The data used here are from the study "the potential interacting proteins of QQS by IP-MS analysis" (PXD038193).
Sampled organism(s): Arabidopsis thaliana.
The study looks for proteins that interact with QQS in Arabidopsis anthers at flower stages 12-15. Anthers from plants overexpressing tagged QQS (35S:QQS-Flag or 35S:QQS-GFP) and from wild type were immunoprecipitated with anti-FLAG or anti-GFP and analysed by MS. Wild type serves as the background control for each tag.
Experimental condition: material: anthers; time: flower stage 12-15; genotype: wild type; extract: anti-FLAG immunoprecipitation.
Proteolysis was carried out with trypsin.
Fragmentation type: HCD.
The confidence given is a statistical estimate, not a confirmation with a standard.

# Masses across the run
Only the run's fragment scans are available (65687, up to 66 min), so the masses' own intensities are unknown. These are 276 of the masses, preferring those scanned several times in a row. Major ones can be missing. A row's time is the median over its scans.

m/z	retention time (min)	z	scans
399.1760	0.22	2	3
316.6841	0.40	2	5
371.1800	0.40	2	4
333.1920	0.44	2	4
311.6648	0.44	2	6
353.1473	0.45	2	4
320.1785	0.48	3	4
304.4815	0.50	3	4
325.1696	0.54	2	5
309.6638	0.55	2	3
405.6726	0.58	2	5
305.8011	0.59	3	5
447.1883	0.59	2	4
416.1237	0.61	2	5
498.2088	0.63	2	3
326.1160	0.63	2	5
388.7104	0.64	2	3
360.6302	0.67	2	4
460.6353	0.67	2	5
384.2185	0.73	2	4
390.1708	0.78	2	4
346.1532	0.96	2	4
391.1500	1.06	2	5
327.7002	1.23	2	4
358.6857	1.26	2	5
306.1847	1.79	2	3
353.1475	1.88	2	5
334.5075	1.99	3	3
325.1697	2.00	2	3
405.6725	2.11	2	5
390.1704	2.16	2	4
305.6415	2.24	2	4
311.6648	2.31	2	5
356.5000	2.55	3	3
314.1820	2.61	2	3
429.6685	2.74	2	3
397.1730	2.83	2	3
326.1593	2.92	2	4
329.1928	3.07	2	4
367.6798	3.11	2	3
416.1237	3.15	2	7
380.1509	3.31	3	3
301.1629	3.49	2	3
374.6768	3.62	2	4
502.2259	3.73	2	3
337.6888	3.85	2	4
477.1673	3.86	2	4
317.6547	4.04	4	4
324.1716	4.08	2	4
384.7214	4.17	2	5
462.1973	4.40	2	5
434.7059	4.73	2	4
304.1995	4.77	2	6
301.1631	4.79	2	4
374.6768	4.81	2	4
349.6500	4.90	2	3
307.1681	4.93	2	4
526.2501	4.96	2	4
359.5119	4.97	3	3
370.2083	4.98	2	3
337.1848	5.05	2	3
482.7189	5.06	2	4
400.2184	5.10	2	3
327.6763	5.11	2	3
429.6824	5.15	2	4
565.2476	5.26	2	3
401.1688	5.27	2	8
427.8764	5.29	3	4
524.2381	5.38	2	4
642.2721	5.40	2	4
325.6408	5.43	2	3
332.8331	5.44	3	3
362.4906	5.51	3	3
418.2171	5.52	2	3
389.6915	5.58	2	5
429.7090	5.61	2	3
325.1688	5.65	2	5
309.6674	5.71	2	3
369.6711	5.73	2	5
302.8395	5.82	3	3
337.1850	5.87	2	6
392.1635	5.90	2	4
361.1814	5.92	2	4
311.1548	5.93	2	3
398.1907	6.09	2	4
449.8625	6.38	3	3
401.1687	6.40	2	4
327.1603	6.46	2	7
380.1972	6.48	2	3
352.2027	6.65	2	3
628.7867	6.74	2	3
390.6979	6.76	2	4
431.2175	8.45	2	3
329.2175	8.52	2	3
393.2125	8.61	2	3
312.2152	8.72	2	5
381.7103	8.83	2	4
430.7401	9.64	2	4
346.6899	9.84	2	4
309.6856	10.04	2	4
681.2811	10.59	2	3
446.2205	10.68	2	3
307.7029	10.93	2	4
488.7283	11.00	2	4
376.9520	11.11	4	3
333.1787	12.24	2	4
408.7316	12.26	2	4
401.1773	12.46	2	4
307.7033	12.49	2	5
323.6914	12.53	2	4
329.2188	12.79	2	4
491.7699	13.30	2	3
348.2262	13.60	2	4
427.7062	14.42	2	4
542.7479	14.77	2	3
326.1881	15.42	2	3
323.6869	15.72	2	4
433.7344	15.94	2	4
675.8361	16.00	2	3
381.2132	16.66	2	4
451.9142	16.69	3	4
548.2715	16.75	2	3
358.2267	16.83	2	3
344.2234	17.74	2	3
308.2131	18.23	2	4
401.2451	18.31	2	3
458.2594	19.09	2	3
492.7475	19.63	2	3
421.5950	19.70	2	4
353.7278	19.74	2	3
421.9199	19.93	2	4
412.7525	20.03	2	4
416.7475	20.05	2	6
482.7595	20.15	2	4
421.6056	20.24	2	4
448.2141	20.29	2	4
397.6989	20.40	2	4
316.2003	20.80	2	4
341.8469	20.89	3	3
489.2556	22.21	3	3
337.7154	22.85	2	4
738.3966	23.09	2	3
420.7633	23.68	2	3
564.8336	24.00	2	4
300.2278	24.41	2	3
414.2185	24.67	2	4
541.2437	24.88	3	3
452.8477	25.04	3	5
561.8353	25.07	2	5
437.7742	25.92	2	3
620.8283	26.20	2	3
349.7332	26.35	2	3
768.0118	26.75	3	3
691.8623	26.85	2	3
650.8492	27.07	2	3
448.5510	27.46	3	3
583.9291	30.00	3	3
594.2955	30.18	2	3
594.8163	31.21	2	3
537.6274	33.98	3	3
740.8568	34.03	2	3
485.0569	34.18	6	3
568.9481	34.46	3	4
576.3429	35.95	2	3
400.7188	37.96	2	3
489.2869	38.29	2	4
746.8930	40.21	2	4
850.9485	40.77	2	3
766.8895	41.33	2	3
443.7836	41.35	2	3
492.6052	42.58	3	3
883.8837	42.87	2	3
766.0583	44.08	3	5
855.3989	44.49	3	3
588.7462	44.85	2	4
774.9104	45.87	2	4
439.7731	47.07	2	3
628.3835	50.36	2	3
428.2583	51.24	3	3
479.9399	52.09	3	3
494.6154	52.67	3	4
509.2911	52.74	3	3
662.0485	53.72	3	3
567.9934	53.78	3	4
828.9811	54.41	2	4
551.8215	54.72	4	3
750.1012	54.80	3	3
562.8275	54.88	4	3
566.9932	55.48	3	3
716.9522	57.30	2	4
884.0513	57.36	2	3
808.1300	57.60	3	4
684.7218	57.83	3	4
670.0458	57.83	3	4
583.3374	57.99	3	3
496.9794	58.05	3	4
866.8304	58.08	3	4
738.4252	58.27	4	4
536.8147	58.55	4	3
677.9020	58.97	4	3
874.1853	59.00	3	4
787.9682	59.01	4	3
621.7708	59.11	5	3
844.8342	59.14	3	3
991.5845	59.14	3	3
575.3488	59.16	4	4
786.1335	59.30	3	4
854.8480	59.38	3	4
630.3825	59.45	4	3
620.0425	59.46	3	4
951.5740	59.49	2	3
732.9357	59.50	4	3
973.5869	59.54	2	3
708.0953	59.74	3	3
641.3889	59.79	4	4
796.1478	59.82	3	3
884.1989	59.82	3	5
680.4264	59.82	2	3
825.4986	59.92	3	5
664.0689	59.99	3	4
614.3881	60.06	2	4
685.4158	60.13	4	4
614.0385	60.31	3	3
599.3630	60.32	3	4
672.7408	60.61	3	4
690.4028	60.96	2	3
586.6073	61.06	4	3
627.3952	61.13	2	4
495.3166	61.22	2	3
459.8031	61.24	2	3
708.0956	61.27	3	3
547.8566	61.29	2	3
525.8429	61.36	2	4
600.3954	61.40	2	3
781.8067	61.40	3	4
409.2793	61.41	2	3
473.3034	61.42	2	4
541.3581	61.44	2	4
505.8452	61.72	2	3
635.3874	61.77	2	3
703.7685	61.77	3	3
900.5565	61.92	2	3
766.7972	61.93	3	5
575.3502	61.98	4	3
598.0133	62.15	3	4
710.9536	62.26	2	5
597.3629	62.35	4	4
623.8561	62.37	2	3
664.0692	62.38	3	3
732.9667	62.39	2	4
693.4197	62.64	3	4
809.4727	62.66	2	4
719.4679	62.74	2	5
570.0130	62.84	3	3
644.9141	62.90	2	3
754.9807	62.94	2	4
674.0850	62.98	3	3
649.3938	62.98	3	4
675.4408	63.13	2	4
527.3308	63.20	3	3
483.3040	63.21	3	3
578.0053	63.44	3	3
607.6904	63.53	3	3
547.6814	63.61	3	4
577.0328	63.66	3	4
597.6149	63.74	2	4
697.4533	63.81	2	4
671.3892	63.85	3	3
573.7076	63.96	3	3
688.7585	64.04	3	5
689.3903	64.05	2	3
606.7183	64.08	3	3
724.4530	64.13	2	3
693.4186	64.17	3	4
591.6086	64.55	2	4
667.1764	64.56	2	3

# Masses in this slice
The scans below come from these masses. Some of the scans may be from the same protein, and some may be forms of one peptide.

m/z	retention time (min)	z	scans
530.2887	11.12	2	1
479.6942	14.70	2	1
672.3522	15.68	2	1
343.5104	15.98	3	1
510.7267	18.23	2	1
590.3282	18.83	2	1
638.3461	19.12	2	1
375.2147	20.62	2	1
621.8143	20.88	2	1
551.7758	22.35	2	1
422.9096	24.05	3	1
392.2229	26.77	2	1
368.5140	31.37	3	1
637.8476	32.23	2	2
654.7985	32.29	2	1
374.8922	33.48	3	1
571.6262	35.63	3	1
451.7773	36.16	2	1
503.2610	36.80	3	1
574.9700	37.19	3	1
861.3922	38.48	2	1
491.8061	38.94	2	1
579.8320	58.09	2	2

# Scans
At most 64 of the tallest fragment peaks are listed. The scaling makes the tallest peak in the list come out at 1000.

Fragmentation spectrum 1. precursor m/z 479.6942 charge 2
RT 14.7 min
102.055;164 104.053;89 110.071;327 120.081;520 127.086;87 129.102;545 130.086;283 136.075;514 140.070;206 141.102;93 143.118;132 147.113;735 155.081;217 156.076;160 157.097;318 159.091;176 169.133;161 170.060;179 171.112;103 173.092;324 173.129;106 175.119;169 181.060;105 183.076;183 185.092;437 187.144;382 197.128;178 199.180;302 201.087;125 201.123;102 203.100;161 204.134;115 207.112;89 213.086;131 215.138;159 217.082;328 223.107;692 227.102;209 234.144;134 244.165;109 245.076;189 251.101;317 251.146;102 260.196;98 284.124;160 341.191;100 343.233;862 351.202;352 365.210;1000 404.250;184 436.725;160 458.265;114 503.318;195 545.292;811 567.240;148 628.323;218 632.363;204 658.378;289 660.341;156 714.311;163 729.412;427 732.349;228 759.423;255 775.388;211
Best match: DEFSMDSK
How sure: 50%
Annotated peaks:
immonium E: 102.055
immonium M: 104.053
immonium F: 120.081
y(1)-H2O: 129.102
y(1)-NH3: 130.086
y(1): 147.113
a(2): 217.082
y(2): 234.144
b(2): 245.076
y(5)^2: 284.124
y(5): 567.240
y(6): 714.311

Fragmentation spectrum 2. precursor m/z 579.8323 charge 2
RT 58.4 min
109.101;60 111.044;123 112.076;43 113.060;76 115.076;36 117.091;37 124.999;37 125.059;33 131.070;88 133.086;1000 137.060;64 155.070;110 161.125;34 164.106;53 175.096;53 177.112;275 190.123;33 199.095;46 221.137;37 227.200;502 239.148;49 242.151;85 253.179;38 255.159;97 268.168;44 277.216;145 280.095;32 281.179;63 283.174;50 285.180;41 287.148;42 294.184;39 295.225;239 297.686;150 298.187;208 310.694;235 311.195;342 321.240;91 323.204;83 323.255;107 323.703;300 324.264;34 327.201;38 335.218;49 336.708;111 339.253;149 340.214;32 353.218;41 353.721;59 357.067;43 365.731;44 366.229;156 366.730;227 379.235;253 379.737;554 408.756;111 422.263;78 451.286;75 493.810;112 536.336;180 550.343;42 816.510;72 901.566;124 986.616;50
Best match: not identified

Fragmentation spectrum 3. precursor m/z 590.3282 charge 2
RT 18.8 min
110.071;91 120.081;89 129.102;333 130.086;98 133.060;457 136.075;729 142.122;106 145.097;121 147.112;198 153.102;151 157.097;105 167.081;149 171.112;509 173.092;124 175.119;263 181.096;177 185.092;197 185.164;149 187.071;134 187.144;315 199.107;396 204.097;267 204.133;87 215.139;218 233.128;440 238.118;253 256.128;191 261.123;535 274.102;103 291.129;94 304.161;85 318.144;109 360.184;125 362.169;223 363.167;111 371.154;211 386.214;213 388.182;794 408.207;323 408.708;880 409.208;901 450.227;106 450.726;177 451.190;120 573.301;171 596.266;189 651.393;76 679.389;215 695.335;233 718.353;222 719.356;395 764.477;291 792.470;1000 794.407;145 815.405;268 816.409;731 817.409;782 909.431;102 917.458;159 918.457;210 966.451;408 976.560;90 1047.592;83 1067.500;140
Best match: TAGRPPVLPSAN
How sure: 99%
Annotated peaks:
y(1): 133.060
a(2): 145.097
b(2): 173.092
y(2)-NH3: 187.071
y(2): 204.097
int PSA-H2O: 238.118
int PSA: 256.128
y(3)-NH3: 274.102
y(3): 291.129
y(4)-NH3: 371.154
b(4): 386.214
y(4): 388.182
a(7): 651.393
b(7): 679.389
a(8): 764.477
b(8): 792.470
b(10): 976.560
b(11): 1047.592

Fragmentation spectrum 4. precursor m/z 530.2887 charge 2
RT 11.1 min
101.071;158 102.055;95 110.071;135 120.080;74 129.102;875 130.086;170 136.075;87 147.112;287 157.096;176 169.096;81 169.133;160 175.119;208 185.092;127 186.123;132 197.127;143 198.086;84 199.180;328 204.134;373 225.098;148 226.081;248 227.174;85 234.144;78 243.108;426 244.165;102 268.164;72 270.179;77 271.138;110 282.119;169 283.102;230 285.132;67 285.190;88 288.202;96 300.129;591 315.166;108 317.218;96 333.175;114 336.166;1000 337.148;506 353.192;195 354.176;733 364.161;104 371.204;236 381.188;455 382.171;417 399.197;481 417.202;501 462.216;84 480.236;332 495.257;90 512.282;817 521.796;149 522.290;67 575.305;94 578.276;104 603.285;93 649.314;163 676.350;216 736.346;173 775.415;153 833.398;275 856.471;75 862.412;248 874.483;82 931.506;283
Best match: LIPSAGASESK
How sure: 90%
Annotated peaks:
immonium E: 102.055
y(1)-H2O: 129.102
y(1)-NH3: 130.086
y(1): 147.112
a(2): 199.180
b(2): 227.174
y(2): 234.144
y(9)^2: 417.202
y(6): 578.276
y(7): 649.314
y(8): 736.346
y(9): 833.398

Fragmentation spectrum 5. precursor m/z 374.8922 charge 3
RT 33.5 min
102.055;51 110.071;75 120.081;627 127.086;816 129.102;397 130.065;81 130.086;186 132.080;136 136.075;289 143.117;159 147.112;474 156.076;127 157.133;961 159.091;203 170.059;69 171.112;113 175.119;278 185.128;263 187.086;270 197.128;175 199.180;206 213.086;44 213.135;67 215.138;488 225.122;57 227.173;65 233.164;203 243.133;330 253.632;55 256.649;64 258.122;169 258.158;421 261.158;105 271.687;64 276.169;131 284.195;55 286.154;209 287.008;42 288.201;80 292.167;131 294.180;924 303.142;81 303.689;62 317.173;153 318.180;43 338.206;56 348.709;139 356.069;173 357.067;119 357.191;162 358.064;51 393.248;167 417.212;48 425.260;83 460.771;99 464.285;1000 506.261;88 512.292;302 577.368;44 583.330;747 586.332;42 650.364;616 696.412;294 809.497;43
Best match: ALELIASHLR
How sure: 99%
Annotated peaks:
immonium E: 102.055
immonium H: 110.071
a(2): 157.133
y(1): 175.119
b(2): 185.128
y(3)^2: 213.135
y(4)^2: 256.649
y(2): 288.201
y(5)^2: 292.167
y(6)^2: 348.709
y(3): 425.260
y(8)-H2O^2: 460.771
y(4): 512.292
y(5): 583.330
y(6): 696.412
y(7): 809.497

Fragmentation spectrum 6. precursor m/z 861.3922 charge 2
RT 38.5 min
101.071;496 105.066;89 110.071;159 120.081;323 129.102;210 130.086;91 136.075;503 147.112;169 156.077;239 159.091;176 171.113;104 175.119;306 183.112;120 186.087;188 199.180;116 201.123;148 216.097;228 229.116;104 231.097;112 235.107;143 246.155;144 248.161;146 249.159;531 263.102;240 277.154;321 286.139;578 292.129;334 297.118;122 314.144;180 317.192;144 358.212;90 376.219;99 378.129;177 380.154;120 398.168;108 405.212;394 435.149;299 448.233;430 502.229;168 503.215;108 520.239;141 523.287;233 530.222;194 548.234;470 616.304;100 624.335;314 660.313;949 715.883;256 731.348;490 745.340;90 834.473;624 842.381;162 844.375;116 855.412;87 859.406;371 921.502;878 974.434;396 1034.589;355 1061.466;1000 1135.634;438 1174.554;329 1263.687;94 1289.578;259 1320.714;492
Best match: IGDFDLSDQAPDMAAR
How sure: 99%
Annotated peaks:
immonium Q: 101.071
immonium F: 120.081
b(2): 171.113
y(1): 175.119
y(2): 246.155
b(3): 286.139
y(3): 317.192
int DFD: 378.129
int GDFD: 435.149
y(4): 448.233
a(5): 520.239
b(5)-H2O: 530.222
b(5): 548.234
y(6): 660.313
y(7): 731.348
y(8)-NH3: 842.381
y(8): 859.406
y(9): 974.434
y(10): 1061.466
y(11): 1174.554
y(12): 1289.578

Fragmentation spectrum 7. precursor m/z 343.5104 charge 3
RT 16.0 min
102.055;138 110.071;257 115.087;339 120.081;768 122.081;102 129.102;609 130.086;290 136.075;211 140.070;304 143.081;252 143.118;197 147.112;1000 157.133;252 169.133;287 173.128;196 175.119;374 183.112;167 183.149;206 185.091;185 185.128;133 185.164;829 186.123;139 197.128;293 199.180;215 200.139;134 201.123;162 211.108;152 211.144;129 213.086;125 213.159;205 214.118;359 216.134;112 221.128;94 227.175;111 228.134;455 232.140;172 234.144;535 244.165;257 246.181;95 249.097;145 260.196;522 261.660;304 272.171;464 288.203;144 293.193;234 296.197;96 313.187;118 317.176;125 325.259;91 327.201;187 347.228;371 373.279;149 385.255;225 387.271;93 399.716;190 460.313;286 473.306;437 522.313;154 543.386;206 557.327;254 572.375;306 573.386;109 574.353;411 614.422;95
Best match: ETFEHIPR
How sure: 98%
Annotated peaks:
a(1): 102.055
immonium H: 110.071
immonium F: 120.081
y(1): 175.119
b(2)-H2O: 213.086
y(4)^2: 261.660
y(2): 272.171
y(5)-H2O^2: 317.176
y(3): 385.255
y(6)^2: 399.716
y(4): 522.313

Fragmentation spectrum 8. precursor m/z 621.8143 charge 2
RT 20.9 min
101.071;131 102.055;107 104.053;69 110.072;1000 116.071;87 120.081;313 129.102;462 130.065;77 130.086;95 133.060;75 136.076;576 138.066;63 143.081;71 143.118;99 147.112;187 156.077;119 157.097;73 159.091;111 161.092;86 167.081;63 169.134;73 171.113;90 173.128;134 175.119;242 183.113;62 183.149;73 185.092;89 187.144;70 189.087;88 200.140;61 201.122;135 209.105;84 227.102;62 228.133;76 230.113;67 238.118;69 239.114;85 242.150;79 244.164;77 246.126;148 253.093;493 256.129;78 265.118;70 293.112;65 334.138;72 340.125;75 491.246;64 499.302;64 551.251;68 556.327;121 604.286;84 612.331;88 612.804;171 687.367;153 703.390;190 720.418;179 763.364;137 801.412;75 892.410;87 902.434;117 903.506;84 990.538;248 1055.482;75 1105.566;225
Best match: HDSSIGFGAPVR
How sure: 99%
Annotated peaks:
immonium H: 110.072
immonium F: 120.081
y(1): 175.119
b(2): 253.093
b(3): 340.125
y(5): 499.302
y(7): 703.390
y(9): 903.506
y(10): 990.538
y(11): 1105.566

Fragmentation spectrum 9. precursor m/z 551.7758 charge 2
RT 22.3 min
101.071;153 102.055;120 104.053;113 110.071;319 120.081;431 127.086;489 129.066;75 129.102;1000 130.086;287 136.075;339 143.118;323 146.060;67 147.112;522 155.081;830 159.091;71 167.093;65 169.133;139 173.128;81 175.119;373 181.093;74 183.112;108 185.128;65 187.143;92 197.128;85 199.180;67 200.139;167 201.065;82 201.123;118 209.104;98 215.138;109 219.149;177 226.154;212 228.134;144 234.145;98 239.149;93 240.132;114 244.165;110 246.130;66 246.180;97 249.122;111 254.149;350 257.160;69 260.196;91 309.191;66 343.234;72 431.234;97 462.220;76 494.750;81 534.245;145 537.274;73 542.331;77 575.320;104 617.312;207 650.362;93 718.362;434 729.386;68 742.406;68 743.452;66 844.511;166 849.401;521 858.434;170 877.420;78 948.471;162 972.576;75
Best match: GPVMTWQQR
How sure: 99%
Annotated peaks:
immonium Q: 101.071
immonium M: 104.053
a(2): 127.086
b(2): 155.081
immonium W: 159.091
y(1): 175.119
a(3): 226.154
b(3): 254.149
y(3): 431.234
y(4): 617.312
y(5): 718.362
y(6): 849.401
y(7): 948.471

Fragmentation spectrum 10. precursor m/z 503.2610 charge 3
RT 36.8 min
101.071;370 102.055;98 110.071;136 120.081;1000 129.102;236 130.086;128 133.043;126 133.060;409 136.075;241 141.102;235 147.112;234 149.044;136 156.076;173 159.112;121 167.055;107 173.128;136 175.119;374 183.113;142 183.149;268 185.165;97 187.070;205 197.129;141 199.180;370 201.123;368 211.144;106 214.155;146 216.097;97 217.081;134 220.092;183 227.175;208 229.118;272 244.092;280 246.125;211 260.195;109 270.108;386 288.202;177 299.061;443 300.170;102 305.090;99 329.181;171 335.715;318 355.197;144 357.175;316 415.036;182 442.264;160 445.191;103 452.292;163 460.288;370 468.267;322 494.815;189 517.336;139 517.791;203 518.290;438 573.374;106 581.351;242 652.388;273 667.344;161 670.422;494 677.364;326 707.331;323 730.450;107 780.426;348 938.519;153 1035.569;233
Best match: VESELSSVC(cam)SGILK
How sure: 90%
Annotated peaks:
immonium E: 102.055
y(1)-H2O: 129.102
y(1)-NH3: 130.086
immonium C(cam): 133.043
y(1): 147.112
a(2): 201.123
b(2): 229.118
y(2): 260.195
b(4): 445.191
y(5): 517.336
y(6): 677.364
Probably mixed in: LDQLPGDIAIGHVR (3+, m/z 501.95): y(1) 175.119, b(3) 357.175, y(4) 468.267, y(5) 581.351, y(6) 652.388

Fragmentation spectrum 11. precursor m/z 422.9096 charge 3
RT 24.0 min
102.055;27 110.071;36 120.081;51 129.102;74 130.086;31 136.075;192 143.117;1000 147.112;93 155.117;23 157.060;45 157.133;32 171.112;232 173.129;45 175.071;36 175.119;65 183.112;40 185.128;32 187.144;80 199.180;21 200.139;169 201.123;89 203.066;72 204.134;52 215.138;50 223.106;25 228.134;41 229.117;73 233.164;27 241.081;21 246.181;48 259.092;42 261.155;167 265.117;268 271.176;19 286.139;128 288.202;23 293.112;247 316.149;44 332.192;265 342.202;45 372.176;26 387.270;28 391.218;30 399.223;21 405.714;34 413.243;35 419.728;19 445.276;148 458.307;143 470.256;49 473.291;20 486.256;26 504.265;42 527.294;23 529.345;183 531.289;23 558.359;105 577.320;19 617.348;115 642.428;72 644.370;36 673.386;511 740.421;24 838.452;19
Best match: LTLTGHIEQVR
How sure: 90%
Annotated peaks:
immonium E: 102.055
immonium H: 110.071
y(1): 175.119
a(2): 187.144
b(2): 215.138
y(6)^2: 391.218
y(7)^2: 419.728
y(8)^2: 470.256
y(4): 531.289
y(10)^2: 577.320
y(5): 644.370
y(7): 838.452

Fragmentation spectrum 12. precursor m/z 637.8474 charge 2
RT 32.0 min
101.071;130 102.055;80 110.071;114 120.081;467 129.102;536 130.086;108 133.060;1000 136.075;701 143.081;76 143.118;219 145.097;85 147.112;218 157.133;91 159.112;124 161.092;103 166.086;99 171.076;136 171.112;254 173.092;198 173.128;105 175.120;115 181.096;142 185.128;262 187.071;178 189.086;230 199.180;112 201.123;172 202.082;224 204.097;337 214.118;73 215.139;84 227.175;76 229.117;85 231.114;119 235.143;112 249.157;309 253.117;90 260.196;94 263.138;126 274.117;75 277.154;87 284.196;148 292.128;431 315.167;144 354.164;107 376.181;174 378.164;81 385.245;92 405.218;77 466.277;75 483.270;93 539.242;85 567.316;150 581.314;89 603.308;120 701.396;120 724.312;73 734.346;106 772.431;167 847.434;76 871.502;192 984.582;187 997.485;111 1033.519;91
Best match: SNILLMGPTGSGK
How sure: 90%
Annotated peaks:
y(1)-H2O: 129.102
y(1)-NH3: 130.086
y(1): 147.112
b(2): 202.082
b(3): 315.167
y(7): 603.308
y(8): 734.346
y(9): 847.434

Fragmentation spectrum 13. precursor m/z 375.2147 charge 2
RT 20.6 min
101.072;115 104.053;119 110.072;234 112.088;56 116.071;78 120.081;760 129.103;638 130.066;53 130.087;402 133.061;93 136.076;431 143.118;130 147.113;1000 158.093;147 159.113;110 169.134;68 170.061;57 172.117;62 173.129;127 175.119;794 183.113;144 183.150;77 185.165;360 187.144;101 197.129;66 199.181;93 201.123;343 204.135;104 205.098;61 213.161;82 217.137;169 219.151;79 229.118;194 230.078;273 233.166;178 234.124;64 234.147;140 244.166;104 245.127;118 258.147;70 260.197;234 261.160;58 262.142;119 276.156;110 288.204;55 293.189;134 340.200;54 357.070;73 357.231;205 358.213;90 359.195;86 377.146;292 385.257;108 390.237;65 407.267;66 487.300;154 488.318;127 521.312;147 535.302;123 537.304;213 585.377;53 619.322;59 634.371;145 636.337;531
Best match: TGMSILK
How sure: 40%
Also possible: LSM(ox)AAIK, probability 25%
Annotated peaks, taking the likeliest candidate:
immonium M: 104.053
y(1)-H2O: 129.103
y(1)-NH3: 130.087
y(1): 147.113
y(2): 260.197
b(4): 377.146

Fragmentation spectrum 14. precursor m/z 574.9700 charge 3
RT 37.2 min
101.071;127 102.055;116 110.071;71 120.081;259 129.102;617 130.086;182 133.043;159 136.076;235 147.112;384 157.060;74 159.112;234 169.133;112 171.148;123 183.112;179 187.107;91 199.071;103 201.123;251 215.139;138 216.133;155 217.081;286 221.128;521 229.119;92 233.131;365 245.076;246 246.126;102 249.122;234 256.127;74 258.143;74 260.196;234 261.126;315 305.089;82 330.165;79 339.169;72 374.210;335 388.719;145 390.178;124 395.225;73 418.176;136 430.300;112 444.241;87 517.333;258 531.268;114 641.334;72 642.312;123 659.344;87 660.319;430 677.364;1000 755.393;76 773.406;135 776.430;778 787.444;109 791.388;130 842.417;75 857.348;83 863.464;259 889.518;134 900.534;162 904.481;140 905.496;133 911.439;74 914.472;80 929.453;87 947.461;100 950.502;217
Relative to scan 10, the neutral mass is about 215.13 Da heavier. The peaks in common include scan 10's y(1), y(2), y(5) and y(6). Shifted by that mass: scan 10's b(2) to 444.241 (b(4) here), b(4) to 660.319 (b(6) here).
Best match: SKVESELSSVC(cam)SGILK
How sure: 99%
Annotated peaks:
immonium E: 102.055
y(1)-H2O: 129.102
y(1)-NH3: 130.086
immonium C(cam): 133.043
y(1): 147.112
int SV-CO: 159.112
int LS-H2O: 183.112
int SV: 187.107
int ES-H2O: 199.071
int LS: 201.123
b(2): 216.133
int ES: 217.081
int VE: 229.119
int SGI: 258.143
y(2): 260.196
int C(cam)SG: 305.089
int SEL: 330.165
y(7)^2: 388.719
int C(cam)SGI: 418.176
y(4): 430.300
b(4): 444.241
y(5): 517.333
b(5): 531.268
b(6)-H2O: 642.312
y(6)-H2O: 659.344
b(6): 660.319
y(6): 677.364
b(7)-H2O: 755.393
b(7): 773.406
y(7): 776.430
b(8)-H2O: 842.417
y(8): 863.464
b(9)-H2O: 929.453
b(9): 947.461
y(9): 950.502

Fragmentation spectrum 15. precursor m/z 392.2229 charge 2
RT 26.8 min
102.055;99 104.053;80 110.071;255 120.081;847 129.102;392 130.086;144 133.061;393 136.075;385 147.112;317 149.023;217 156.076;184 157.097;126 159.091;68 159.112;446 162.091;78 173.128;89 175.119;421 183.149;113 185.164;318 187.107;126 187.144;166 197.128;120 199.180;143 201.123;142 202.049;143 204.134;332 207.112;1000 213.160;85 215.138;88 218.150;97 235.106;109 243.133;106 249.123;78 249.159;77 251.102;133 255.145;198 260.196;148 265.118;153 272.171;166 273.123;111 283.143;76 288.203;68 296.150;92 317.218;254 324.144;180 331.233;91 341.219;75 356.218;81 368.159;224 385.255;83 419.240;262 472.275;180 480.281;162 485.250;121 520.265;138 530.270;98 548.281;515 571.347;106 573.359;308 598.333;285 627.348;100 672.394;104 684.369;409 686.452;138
Best match: VGFYLGK
How sure: 99%
Annotated peaks:
immonium F: 120.081
a(2): 129.102
y(1)-NH3: 130.086
immonium Y: 136.075
y(1): 147.112
b(2): 157.097
y(2)-NH3: 187.107
y(2): 204.134
y(3): 317.218
int GFY: 368.159
y(4): 480.281
y(5): 627.348
y(6): 684.369

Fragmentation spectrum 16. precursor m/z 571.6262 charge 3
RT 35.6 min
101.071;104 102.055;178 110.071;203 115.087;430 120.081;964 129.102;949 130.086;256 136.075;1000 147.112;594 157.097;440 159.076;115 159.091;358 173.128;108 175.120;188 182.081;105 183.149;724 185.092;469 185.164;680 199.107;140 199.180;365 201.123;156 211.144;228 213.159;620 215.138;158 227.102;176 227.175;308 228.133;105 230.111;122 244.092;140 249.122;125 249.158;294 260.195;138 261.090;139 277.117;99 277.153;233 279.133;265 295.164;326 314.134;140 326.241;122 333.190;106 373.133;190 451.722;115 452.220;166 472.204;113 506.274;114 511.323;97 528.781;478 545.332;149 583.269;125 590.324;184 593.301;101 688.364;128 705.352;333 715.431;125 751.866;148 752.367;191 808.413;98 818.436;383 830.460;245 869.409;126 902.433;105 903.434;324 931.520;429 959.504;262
Best match: PINEEVKPESWAWK
How sure: 85%
Annotated peaks:
immonium E: 102.055
y(1)-H2O: 129.102
y(1)-NH3: 130.086
y(1): 147.112
immonium W: 159.091
a(2): 183.149
b(2): 211.144
y(2): 333.190
y(7)^2: 452.220
b(5): 583.269
y(12)^2: 751.866
y(12)^2 M+1: 752.367
y(13)^2: 808.413
y(7): 903.434

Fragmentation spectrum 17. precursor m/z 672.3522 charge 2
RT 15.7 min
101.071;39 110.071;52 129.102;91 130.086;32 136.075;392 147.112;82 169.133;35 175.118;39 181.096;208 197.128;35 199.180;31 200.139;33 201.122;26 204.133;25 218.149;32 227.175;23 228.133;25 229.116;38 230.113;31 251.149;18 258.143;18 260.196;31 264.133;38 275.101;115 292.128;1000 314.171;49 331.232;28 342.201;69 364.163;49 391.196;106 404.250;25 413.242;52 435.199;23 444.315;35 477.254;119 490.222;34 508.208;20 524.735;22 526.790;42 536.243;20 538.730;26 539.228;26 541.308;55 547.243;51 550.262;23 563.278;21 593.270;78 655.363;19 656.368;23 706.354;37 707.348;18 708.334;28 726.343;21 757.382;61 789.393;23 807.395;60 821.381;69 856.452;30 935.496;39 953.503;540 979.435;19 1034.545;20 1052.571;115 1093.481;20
Best match: YQVPVSEHGTVK
How sure: 99%
Annotated peaks:
immonium Q: 101.071
immonium H: 110.071
y(1)-H2O: 129.102
y(1)-NH3: 130.086
immonium Y: 136.075
y(1): 147.112
int VP-CO: 169.133
int VP: 197.128
int QV-CO: 200.139
int TV: 201.122
int QV: 228.133
int GTV: 258.143
a(2): 264.133
b(2)-NH3: 275.101
b(2): 292.128
b(3): 391.196
y(4): 404.250
y(9)^2: 477.254
y(10)^2: 526.790
y(5): 541.308
int PVSEH: 550.262
y(7): 757.382
y(8): 856.452
y(9)-H2O: 935.496
y(9): 953.503
y(10): 1052.571

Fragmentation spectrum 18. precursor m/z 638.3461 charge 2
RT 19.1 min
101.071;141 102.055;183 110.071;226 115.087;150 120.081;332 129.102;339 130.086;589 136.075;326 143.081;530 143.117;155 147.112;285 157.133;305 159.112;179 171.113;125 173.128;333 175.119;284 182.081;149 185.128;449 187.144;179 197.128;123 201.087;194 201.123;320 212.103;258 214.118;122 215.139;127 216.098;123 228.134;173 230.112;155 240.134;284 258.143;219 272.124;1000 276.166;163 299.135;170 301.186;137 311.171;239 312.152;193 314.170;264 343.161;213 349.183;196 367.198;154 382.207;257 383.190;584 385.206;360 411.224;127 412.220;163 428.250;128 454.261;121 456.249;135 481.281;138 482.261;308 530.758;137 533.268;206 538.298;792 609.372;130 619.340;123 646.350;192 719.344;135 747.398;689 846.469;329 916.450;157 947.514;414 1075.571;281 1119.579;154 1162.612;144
Best match: LSGATVTIQETR
How sure: 99%
Annotated peaks:
immonium Q: 101.071
immonium E: 102.055
a(2): 173.128
y(1): 175.119
b(2): 201.123
int GAT-H2O: 212.103
int SGA: 216.098
int GAT: 230.112
b(3)-H2O: 240.134
b(3): 258.143
y(2): 276.166
b(4)-H2O: 311.171
b(5)-H2O: 412.220
y(4): 533.268
y(5): 646.350
y(6): 747.398
y(7): 846.469
y(8): 947.514
y(10): 1075.571
y(11): 1162.612

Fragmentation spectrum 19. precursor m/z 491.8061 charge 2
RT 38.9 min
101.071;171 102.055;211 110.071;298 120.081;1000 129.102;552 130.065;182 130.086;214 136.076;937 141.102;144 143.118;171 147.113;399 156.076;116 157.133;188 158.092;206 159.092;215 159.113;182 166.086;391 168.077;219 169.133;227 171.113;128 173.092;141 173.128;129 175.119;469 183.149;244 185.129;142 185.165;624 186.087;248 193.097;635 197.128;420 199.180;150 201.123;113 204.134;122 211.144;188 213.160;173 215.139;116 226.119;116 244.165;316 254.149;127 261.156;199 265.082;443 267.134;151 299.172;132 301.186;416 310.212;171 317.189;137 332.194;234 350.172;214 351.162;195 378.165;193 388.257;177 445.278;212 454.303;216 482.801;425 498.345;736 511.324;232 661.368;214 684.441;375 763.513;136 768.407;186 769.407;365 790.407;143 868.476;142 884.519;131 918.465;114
Best match: QGISVPILR
How sure: 90%
Annotated peaks:
a(1): 101.071
a(2): 158.092
b(2)-H2O: 168.077
y(1): 175.119
b(2): 186.087
b(3): 299.172
precursor-H2O^2: 482.801
y(4): 498.345
y(6): 684.441

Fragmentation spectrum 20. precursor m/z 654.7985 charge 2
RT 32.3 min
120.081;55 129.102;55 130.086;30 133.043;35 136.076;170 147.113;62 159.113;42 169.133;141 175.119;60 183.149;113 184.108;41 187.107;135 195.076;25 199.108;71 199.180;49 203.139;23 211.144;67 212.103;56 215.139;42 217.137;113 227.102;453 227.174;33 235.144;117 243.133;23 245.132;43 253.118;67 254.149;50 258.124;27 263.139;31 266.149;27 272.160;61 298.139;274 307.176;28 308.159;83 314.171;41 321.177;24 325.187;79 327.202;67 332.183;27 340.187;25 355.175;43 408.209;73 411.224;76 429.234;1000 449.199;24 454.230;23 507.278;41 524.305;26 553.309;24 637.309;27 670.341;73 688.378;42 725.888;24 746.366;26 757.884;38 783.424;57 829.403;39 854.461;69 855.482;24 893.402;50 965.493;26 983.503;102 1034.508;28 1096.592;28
Best match: C(cam)NSC(cam)VWEVVR
How sure: 90%
Annotated peaks:
a(1): 133.043
y(1): 175.119
y(5): 688.378
y(8): 1034.508
Probably mixed in: NPIEAIYVSSSK (2+, m/z 654.35): y(1) 147.113, b(2) 212.103, y(3) 321.177, b(3) 325.187, y(4) 408.209, b(4) 454.230, y(5) 507.278, y(6) 670.341, y(7) 783.424, y(8) 854.461, y(9) 983.503, y(10) 1096.592

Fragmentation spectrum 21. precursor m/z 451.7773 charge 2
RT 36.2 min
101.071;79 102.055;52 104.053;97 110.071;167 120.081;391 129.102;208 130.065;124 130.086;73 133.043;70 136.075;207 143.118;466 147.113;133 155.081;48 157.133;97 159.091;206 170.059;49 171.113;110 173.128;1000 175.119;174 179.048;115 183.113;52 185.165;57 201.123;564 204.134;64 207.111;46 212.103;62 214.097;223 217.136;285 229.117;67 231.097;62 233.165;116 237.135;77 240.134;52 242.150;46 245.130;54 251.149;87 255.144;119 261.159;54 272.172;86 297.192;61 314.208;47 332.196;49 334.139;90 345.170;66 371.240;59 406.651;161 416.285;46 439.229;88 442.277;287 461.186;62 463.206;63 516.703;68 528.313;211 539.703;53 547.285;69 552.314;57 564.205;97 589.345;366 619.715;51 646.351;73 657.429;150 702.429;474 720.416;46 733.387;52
Best match: TVLFAVPR
How sure: 99%
Annotated peaks:
immonium F: 120.081
int AV-CO: 143.118
int AV: 171.113
a(2): 173.128
y(1): 175.119
b(2)-H2O: 183.113
b(2): 201.123
int LF-CO: 233.165
y(2)-NH3: 255.144
int LF: 261.159
y(2): 272.172
b(3): 314.208
int LFA: 332.196
y(3): 371.240
y(4): 442.277
y(5): 589.345
y(6): 702.429

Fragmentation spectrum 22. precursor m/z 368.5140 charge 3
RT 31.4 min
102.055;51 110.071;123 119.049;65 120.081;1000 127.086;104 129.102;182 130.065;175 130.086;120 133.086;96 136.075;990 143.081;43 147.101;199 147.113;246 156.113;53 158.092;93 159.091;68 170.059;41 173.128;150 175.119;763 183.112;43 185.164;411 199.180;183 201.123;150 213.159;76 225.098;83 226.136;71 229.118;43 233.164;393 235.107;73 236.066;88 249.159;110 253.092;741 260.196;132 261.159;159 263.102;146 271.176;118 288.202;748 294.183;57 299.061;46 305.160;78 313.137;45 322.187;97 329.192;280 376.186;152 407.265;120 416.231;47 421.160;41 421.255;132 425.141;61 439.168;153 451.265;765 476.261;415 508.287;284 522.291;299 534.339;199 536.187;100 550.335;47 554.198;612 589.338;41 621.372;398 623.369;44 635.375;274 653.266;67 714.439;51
Best match: DHWDVYLR
How sure: 99%
Annotated peaks:
immonium H: 110.071
immonium Y: 136.075
y(1)-NH3: 158.092
immonium W: 159.091
y(1): 175.119
a(2): 225.098
y(3)^2: 226.136
b(2): 253.092
y(2)-NH3: 271.176
y(2): 288.202
b(3)-H2O: 421.160
b(3): 439.168
y(3): 451.265
b(4)-H2O: 536.187
y(4): 550.335
b(4): 554.198
b(5): 653.266

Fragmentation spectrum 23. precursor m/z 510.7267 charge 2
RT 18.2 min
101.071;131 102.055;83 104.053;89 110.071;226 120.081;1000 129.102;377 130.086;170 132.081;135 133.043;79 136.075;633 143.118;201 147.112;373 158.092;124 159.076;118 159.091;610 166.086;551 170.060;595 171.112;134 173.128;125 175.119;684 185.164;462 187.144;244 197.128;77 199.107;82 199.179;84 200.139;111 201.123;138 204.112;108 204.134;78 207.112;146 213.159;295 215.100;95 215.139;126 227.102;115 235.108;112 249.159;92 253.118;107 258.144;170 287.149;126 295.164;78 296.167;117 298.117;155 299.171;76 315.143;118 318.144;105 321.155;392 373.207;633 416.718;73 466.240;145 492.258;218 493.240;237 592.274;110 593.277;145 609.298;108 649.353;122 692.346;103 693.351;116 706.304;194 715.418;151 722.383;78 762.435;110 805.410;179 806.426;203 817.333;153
Best match: WQMSDPEK
How sure: 80%
Annotated peaks:
immonium Q: 101.071
immonium E: 102.055
immonium M: 104.053
y(1)-H2O: 129.102
y(1)-NH3: 130.086
y(1): 147.112
immonium W: 159.091
y(2)-H2O: 258.144
a(2): 287.149
b(2)-NH3: 298.117
b(2): 315.143
y(3): 373.207
y(6): 706.304
y(7)-NH3: 817.333

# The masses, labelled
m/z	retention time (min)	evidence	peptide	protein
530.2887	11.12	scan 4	LIPSAGASESK	GRF6
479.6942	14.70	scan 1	DEFSMDSK (uncertain)	RABA4B (or a close relative), if the peptide is right
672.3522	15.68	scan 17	YQVPVSEHGTVK	CSY2 (or a close relative)
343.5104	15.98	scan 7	ETFEHIPR	RABA4B
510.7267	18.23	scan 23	WQMSDPEK (uncertain)	PMK, if the peptide is right
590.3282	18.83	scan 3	TAGRPPVLPSAN	CSY2
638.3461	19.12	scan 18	LSGATVTIQETR	FLK
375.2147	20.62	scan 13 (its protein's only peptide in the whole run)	TGMSILK (only a guess)	At4g01020 (or a close relative), if the peptide is right (rests on one peptide)
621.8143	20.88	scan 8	HDSSIGFGAPVR	CLPX1
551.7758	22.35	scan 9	GPVMTWQQR	non-specific serine/threonine protein kinase (A0A384KW53)
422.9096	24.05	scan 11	LTLTGHIEQVR	PRL1
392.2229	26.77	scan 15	VGFYLGK	KCS12
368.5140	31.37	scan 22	DHWDVYLR	PMK
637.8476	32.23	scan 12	SNILLMGPTGSGK	CLPX1
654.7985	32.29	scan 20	C(cam)NSC(cam)VWEVVR	KCS12 (or a close relative)
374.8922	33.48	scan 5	ALELIASHLR	FLK
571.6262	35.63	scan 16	PINEEVKPESWAWK	PMK
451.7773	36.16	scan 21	TVLFAVPR	CSY2
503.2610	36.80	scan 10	VESELSSVC(cam)SGILK	GRF6
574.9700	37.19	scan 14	SKVESELSSVC(cam)SGILK	GRF6
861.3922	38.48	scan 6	IGDFDLSDQAPDMAAR	non-specific serine/threonine protein kinase (A0A384KW53)
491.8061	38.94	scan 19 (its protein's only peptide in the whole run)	QGISVPILR	ABCI10 (rests on one peptide)
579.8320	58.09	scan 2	unlabelled	-

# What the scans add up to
- Scans 3, 17 and 21: 3 peptides of Citrate synthase 2, peroxisomal (CSY2, Q9LXS6). These scans cover residues 65-76, 239-250 and 437-444 of its 514 residues. 1 of the peptides could also come from a close relative.
- Scans 4, 10 and 14: 3 peptides of 14-3-3-like protein G-BOX factor 14 lambda (GRF6, P48349). These scans cover residues 93-108 and 114-124 of its 248 residues.
- Scans 5 and 18: 2 peptides of Flowering locus K homology domain (FLK, Q9SR13). These scans cover residues 341-350 and 486-497 of its 577 residues.
- Scans 6 and 9: 2 peptides of non-specific serine/threonine protein kinase (At1g48210, A0A384KW53). These scans cover residues 164-172 and 214-229 of its 363 residues.
- Scans 8 and 12: 2 peptides of CLP protease regulatory subunit CLPX1, mitochondrial (CLPX1, Q9FK07). These scans cover residues 224-236 and 374-385 of its 579 residues.
- Scans 15 and 20: 2 peptides of 3-ketoacyl-CoA synthase 12 (KCS12, Q9SIB2). These scans cover residues 268-274 and 417-426 of its 476 residues. 1 of the peptides could also come from a close relative.
- Scans 16 and 22: 2 peptides of Phosphomevalonate kinase, peroxisomal (PMK, Q9C6T1). These scans cover residues 41-54 and 357-364 of its 505 residues. Scan 23 may belong here too.